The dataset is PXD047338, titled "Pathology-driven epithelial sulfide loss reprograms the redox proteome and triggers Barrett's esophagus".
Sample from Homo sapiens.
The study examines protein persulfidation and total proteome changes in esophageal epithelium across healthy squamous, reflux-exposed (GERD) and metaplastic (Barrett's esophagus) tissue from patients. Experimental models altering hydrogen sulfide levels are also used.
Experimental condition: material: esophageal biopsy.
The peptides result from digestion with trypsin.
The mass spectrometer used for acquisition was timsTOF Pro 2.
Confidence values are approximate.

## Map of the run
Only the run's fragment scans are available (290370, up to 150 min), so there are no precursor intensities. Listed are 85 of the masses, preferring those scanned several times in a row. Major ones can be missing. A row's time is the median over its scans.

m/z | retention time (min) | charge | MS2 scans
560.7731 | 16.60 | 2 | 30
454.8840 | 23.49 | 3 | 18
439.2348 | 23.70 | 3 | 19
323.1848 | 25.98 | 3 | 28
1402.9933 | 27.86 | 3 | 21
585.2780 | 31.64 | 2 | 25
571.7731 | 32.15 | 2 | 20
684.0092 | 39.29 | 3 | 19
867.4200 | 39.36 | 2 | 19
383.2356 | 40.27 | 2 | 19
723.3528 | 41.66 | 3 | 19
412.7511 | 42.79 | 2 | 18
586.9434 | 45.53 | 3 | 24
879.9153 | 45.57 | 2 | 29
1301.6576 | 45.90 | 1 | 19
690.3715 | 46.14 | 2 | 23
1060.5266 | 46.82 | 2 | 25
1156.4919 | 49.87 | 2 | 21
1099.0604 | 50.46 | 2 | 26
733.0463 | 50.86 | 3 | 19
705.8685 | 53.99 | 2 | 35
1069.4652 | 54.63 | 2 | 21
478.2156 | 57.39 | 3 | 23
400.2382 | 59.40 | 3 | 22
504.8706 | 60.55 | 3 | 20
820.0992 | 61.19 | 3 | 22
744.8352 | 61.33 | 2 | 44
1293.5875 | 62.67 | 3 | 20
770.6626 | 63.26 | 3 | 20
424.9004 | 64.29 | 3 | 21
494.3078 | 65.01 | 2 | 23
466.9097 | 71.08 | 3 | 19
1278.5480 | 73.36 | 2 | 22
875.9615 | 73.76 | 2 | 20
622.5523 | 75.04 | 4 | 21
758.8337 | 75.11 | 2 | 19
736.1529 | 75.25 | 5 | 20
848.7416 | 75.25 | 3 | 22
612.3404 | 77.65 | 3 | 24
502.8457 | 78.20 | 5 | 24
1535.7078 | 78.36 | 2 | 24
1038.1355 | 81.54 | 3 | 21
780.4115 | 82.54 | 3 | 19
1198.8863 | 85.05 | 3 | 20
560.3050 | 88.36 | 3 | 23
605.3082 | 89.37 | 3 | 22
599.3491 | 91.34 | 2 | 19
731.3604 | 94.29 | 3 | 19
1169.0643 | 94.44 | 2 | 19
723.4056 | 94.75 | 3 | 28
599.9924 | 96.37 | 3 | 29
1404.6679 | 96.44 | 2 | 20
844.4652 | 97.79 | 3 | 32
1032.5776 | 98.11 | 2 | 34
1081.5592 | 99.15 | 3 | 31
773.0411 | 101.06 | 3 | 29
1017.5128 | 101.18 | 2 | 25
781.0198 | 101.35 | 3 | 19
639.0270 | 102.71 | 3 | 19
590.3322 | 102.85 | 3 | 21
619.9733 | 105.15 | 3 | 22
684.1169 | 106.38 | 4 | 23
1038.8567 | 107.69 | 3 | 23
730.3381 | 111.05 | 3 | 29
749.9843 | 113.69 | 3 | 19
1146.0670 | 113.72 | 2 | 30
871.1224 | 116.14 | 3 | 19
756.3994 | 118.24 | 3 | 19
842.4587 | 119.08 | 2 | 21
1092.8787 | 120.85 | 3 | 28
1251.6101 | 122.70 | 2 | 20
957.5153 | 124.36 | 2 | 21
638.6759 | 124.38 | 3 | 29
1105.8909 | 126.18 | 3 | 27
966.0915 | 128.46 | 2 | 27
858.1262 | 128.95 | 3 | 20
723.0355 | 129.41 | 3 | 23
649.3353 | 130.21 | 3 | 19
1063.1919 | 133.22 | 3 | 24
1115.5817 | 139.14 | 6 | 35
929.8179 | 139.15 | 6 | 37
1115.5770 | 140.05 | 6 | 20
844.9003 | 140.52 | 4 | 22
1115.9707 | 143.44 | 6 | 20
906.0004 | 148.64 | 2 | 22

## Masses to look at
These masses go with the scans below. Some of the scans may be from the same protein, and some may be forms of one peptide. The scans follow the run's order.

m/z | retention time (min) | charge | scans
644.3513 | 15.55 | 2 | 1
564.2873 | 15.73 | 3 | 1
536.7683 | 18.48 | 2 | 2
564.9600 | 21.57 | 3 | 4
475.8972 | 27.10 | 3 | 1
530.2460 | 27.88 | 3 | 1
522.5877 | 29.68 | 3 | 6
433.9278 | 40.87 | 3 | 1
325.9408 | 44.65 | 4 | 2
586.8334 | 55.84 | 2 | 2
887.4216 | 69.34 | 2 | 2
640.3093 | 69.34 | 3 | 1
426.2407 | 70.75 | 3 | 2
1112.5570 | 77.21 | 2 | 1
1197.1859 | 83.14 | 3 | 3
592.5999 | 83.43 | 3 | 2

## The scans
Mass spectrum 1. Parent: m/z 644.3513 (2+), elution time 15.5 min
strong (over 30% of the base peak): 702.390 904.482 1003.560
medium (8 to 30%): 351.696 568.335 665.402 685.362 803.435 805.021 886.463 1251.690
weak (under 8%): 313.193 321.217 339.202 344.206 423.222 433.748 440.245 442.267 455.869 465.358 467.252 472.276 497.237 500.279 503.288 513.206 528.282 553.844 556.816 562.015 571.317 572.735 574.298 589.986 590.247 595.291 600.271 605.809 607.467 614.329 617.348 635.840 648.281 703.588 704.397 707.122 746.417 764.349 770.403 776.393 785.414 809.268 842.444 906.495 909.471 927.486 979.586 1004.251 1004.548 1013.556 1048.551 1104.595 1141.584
Proposed peptide: ANVVTTPSTNRK (prob. 99%)
Ions assigned: 351.696 y6(2+); 467.252 b5-H2O; 635.840 p-NH3(2+); 685.362 y6-NH3; 702.390 y6; 770.403 b8; 785.414 y7-H2O; 803.435 y7; 886.463 y8-H2O; 904.482 y8; 1003.560 y9; 1141.584 b11

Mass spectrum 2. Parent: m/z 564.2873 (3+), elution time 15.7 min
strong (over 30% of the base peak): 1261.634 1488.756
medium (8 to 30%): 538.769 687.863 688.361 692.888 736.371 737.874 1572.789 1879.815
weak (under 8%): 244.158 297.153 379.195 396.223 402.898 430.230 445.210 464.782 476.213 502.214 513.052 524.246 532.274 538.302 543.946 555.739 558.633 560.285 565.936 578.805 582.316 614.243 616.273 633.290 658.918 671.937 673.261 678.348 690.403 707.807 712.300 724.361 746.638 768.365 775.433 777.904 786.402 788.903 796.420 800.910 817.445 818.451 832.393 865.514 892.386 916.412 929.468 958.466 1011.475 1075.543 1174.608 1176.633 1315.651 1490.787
Proposed peptide: TTNLSVEEQKEKER (prob. 90%)
Ions assigned: 430.230 b4; 578.805 y9-H2O(2+); 687.863 y11(2+); 736.371 y12-NH3(2+); 786.402 y13-H2O(2+); 817.445 y6; 929.468 y7-NH3; 1075.543 y8; 1174.608 y9; 1261.634 y10; 1488.756 y12; 1572.789 y13-NH3

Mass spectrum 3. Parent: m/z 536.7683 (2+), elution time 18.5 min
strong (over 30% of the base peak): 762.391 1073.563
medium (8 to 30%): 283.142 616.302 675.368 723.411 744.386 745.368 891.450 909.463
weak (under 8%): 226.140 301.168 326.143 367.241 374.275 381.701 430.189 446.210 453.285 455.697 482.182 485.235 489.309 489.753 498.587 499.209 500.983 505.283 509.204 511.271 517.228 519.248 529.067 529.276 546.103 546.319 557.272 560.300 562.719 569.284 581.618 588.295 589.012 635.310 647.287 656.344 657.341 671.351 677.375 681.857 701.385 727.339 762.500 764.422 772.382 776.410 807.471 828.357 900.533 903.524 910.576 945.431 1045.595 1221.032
Proposed peptide: YFSEGDKVK (prob. 99%)
Ions assigned: 283.142 a2; 374.275 y3; 381.701 y7(2+); 430.189 internal EGDK; 489.309 y4; 509.204 b4-H2O; 546.319 y5; 657.341 y6-H2O; 675.368 y6; 744.386 y7-H2O; 745.368 y7-NH3; 762.391 y7; 891.450 y8-H2O; 909.463 y8

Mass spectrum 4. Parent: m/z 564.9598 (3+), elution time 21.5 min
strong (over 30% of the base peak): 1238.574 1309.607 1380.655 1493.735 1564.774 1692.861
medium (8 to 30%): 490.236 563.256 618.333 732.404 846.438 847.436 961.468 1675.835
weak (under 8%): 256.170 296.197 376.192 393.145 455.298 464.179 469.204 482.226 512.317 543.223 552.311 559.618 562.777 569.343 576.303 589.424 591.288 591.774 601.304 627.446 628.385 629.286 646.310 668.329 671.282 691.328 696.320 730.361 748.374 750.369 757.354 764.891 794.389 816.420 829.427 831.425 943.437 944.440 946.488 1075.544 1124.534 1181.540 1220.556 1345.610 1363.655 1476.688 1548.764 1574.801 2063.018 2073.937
Proposed peptide: KALAAGGYDVEKNNSR (prob. 99%)
Ions assigned: 296.197 b3-NH3; 376.192 y3; 455.298 b5; 490.236 y4; 512.317 b6; 552.311 b7-NH3; 562.777 y9(2+); 569.343 b7; 591.288 y10(2+); 601.304 y5-NH3; 618.333 y5; 646.310 y12-H2O(2+); 730.361 y6-NH3; 732.404 b8; 829.427 b9-H2O; 846.438 y7; 847.436 b9; 944.440 y8-NH3; 946.488 b10; 961.468 y8; 1075.544 b11; 1124.534 y9; 1181.540 y10; 1220.556 y11-H2O; 1238.574 y11; 1309.607 y12; 1380.655 y13; 1476.688 y14-NH3; 1493.735 y14; 1564.774 y15; 1692.861 p

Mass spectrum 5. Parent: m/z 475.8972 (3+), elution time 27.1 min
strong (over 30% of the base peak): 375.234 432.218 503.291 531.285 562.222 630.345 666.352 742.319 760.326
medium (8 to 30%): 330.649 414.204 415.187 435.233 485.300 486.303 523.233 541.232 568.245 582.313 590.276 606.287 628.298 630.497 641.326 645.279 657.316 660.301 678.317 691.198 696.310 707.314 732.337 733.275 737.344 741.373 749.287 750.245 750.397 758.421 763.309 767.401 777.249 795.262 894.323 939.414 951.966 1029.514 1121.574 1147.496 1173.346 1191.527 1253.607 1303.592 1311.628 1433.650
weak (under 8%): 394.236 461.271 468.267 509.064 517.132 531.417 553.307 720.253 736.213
Proposed peptide: ERM[+15.9949]EPTYQLSR (prob. 99%)
Ions assigned: 375.234 y3; 503.291 y4; 562.222 b4; 666.352 y5; 742.319 b6-H2O; 760.326 b6; 767.401 y6; 1147.496 b9-NH3

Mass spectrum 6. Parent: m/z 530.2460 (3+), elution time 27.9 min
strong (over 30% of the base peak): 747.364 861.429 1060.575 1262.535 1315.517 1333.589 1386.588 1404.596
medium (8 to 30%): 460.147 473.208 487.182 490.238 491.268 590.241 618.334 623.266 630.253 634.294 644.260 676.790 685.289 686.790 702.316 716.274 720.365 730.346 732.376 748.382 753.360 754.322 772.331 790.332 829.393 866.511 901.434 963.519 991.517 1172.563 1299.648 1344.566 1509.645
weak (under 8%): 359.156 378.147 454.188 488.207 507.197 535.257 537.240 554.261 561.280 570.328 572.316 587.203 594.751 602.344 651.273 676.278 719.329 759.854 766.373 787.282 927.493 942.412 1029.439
Proposed peptide: ALAAGGYDVEKNNSR plus an aluminium ion in place of three protons (+23.958 Da), site not determined (prob. 40%)
Ions assigned: 473.208 y4-NH3; 490.238 y4; 594.751 y10-NH3(2+); 618.334 y5; 623.266 y11-NH3(2+); 719.329 b8; 1262.535 y11; 1333.589 y12; 1386.588 y13-H2O; 1404.596 y13

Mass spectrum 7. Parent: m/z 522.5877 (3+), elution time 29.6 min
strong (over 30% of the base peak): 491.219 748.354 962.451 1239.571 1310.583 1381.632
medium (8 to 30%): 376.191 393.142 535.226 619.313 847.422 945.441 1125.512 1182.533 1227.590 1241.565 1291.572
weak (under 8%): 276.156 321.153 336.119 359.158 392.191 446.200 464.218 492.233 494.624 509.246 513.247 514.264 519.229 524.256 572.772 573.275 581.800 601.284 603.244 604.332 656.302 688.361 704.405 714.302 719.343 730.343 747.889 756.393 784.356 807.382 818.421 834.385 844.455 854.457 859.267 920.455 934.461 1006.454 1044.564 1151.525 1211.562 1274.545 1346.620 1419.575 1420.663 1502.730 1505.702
Proposed peptide: ALAAGGYDVEKN[+0.9840]NSR (prob. 95%)
Ions assigned: 336.119 internal GYD; 376.191 y3; 393.142 internal GGYD; 491.219 y4; 619.313 y5; 730.343 y6-H2O; 748.354 y6; 847.422 y7; 962.451 y8; 1125.512 y9; 1182.533 y10; 1310.583 y12; 1381.632 y13

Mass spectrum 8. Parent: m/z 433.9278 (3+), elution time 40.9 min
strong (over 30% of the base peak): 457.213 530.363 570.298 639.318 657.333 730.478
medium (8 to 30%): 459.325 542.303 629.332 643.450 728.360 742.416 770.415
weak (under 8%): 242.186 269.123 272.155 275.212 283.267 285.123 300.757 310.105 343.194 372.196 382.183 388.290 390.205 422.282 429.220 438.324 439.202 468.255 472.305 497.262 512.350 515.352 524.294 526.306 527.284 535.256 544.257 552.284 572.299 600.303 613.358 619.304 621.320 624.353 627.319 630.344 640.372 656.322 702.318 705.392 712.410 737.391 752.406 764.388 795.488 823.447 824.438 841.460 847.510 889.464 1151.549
Proposed peptide: ERNGLSLAALKK (prob. 99%)
Ions assigned: 242.186 internal LK; 269.123 b2-NH3; 275.212 y2; 343.194 internal SLAA; 372.196 a3; 382.183 b3-H2O; 388.290 y3; 422.282 y8(2+); 429.220 a4; 439.202 b4-H2O; 457.213 b4; 459.325 y4; 530.363 y5; 542.303 a5; 552.284 b5-H2O; 570.298 b5; 629.332 a6; 639.318 b6-H2O; 643.450 y6; 657.333 b6; 730.478 y7; 742.416 a7; 752.406 b7-H2O; 770.415 b7; 823.447 b8-H2O; 824.438 b8-NH3; 841.460 b8

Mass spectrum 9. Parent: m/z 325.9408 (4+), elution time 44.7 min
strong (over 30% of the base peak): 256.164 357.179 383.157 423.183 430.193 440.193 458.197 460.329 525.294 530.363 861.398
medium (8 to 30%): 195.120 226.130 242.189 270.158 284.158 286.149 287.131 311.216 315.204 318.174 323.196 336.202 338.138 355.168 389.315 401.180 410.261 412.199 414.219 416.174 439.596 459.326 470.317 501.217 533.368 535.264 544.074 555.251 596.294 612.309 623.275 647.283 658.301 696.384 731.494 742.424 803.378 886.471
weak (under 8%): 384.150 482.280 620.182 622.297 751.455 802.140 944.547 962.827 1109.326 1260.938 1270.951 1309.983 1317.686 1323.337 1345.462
Against scan 8, this peptide measures about 0.97 Da heavier. Shared peaks include that scan's y4 and y5. Shifted by that mass: that scan's b4 to 458.197.
Proposed peptide: ERN[+0.9840]GLSLAALKK (prob. 90%)
Ions assigned: 256.164 internal LAA; 286.149 b2; 384.150 b3-NH3; 401.180 b3; 458.197 b4; 459.326 y4; 530.363 y5

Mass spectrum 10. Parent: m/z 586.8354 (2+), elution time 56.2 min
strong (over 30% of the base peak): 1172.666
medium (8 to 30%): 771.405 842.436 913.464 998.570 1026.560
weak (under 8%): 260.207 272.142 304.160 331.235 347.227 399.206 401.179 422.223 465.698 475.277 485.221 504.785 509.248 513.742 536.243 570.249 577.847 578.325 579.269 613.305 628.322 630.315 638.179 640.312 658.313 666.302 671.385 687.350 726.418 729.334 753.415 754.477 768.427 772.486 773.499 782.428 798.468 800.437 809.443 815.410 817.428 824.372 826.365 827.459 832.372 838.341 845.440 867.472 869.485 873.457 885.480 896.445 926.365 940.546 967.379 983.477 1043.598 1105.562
Proposed peptide: ERN[+0.9840]GLSLAALK (prob. 85%)
Ions assigned: 331.235 y3; 401.179 b3; 504.785 b10-H2O(2+); 578.325 p-NH3(2+); 640.312 b6-H2O; 658.313 b6; 754.477 y8-H2O; 771.405 b7; 772.486 y8; 842.436 b8; 885.480 a9; 896.445 b9-NH3; 913.464 b9; 998.570 a10; 1026.560 b10; 1172.666 p

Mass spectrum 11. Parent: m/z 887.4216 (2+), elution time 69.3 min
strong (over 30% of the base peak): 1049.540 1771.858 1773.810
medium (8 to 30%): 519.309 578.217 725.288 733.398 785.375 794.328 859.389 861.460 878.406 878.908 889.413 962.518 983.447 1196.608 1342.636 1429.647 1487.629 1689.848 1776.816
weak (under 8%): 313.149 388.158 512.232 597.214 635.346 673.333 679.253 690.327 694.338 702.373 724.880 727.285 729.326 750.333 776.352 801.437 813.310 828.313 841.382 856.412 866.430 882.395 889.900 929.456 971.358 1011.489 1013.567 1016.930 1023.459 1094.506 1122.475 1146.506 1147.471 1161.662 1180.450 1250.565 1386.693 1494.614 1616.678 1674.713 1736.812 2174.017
Proposed peptide: GENSW[+3.9949]FSTQVDTVATK (prob. 40%)
Ions assigned: 519.309 y5; 578.217 b5; 725.288 b6; 733.398 y7; 785.375 y14-H2O(2+); 861.460 y8; 878.406 p-H2O(2+); 878.908 p-NH3(2+); 962.518 y9; 1049.540 y10; 1122.475 b10-H2O; 1196.608 y11; 1386.693 y12; 1773.810 p

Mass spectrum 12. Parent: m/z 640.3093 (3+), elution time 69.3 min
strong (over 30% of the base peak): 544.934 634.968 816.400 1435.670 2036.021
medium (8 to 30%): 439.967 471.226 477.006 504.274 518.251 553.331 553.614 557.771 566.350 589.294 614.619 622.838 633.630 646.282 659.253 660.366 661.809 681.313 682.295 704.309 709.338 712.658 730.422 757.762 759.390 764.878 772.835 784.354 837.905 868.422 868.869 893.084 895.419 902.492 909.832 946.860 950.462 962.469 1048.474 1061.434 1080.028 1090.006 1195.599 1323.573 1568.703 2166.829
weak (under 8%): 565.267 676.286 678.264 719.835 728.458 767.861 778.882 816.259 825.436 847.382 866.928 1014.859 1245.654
Proposed peptide: WTPVIKDVM[+15.9949]EDAVEDR (prob. 99%)
Ions assigned: 518.251 y4; 553.331 internal PVIKD; 589.294 y5; 661.809 y11(2+); 704.309 y6; 709.338 y12-H2O(2+); 767.861 y13(2+); 816.400 y14(2+); 866.928 y15(2+); 1435.670 y12

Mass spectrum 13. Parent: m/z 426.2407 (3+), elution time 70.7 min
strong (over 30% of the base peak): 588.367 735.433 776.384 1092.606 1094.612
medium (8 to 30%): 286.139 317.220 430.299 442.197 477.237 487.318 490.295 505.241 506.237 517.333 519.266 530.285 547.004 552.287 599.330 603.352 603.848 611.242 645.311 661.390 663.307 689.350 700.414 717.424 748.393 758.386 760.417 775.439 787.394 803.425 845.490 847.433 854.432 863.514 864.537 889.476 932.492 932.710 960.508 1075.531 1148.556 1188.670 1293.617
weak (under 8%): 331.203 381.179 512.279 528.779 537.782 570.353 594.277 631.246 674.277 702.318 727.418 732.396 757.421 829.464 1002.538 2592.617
Proposed peptide: ALNDKFASLIGK (prob. 90%)
Ions assigned: 317.220 y3; 430.299 y4; 505.241 internal NDKF; 517.333 y5; 570.353 y6-H2O; 588.367 y6; 603.352 y11(2+); 689.350 b6; 717.424 y7-H2O; 735.433 y7; 847.433 b8; 960.508 b9; 1092.606 y10; 1188.670 y11-NH3

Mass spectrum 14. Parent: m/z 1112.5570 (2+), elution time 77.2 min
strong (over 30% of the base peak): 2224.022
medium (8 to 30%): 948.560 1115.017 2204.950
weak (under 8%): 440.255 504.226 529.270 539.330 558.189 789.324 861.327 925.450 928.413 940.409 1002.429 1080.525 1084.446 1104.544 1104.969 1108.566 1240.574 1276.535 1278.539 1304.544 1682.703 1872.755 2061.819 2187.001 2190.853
Proposed peptide: M[+15.9949]VAADNQDTSNLPQLAVPAPR (prob. 60%)
Ions assigned: 440.255 y4; 539.330 y5; 861.327 b8; 948.560 y9; 1276.535 b12

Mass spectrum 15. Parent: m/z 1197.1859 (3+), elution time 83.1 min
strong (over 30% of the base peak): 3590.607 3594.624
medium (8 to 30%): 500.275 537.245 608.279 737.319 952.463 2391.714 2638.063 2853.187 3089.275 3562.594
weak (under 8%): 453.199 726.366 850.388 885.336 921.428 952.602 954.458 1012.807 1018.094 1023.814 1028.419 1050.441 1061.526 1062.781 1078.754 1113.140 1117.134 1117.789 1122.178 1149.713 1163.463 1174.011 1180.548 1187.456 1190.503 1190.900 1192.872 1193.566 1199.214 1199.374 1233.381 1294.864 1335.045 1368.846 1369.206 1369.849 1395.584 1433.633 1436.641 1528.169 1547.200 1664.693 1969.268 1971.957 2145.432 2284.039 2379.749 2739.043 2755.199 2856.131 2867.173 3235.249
Proposed peptide: VTDALPEPEPPGAM[+15.9949]AASEDEEEEEEALEAM[+15.9949]QSR (prob. 60%)
Ions assigned: 453.199 internal PEPE; 500.275 b5; 537.245 y4; 608.279 y5; 726.366 b7; 737.319 y6; 850.388 y7; 921.428 y8; 952.463 b9; 2638.063 y24; 2853.187 b27

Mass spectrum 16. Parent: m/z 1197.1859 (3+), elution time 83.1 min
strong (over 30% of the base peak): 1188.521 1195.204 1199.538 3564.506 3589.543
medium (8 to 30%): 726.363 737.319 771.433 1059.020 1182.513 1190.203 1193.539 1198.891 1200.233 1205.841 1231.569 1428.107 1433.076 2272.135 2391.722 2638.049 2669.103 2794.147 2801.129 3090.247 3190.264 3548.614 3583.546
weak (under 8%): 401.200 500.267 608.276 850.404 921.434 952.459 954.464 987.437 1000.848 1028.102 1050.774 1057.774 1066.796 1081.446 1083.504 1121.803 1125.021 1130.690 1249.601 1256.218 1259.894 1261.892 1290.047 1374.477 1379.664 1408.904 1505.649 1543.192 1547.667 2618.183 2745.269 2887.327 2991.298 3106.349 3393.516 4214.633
Proposed peptide: VTDALPEPEPPGAM[+15.9949]AASEDEEEEEEALEAM[+15.9949]QSR (prob. 60%)
Ions assigned: 500.267 b5; 608.276 y5; 726.363 b7; 737.319 y6; 850.404 y7; 921.434 y8; 952.459 b9; 2638.049 y24; 2669.103 b25; 3090.247 y28

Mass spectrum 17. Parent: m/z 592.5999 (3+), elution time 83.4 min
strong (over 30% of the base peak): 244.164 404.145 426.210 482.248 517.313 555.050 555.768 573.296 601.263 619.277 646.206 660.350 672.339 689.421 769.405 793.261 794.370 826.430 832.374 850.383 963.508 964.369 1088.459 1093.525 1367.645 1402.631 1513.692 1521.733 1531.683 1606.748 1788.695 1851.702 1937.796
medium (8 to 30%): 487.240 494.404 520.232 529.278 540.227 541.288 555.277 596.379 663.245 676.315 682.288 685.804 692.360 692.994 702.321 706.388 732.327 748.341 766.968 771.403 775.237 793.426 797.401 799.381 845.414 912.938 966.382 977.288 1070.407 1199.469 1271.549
Proposed peptide: AEEYEFLTPVEEAPK with an aluminium ion in place of three protons (+23.958 Da); the site is not settled (prob. 40%)
Ions assigned: 244.164 y2; 555.277 y5-H2O; 573.296 y5; 646.206 b5; 769.405 y7; 775.237 b6-H2O; 793.261 b6

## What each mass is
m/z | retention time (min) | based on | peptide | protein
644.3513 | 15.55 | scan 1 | ANVVTTPSTNRK | ANKHD1
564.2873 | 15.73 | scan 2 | TTNLSVEEQKEKER | GALNT3
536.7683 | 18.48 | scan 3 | YFSEGDKVK | IMPDH1
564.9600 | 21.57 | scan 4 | KALAAGGYDVEKNNSR | H1-5
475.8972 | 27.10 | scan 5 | ERM[+15.9949]EPTYQLSR | STXBP2
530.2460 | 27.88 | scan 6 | ALAAGGYDVEKNNSR with an aluminium ion in place of three protons (+23.958 Da); the site is not settled (only a guess) | H1-5, if the peptide is right
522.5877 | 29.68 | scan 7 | ALAAGGYDVEKN[+0.9840]NSR | H1-5
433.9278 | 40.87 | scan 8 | ERNGLSLAALKK | H1-5
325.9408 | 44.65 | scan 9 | ERN[+0.9840]GLSLAALKK | H1-5
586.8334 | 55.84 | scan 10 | ERN[+0.9840]GLSLAALK | H1-5
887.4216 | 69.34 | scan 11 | GENSW[+3.9949]FSTQVDTVATK (only a guess) | SLC3A2, if the peptide is right
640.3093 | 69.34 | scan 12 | WTPVIKDVM[+15.9949]EDAVEDR | STXBP2
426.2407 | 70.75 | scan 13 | ALNDKFASLIGK | KRT80 (or a close relative), a contaminant
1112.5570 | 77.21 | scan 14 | M[+15.9949]VAADNQDTSNLPQLAVPAPR (uncertain) | ANKHD1, if the peptide is right
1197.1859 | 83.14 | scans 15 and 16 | VTDALPEPEPPGAM[+15.9949]AASEDEEEEEEALEAM[+15.9949]QSR (uncertain) | CHMP3, if the peptide is right
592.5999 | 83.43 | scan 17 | AEEYEFLTPVEEAPK + an aluminium ion in place of three protons (+23.958 Da) (site open) (only a guess) | ARHGDIA, if the peptide is right

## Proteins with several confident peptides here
- Scans 4, 7, 8, 9 and 10: 4 peptides of Histone H1.5 (H1-5, P16401). These scans cover residues 56-82 of its 226 residues. Scan 6 may belong here too.
- Scans 5 and 12: 2 peptides of Syntaxin-binding protein 2 (STXBP2, Q15833). These scans cover residues 464-490 of its 593 residues.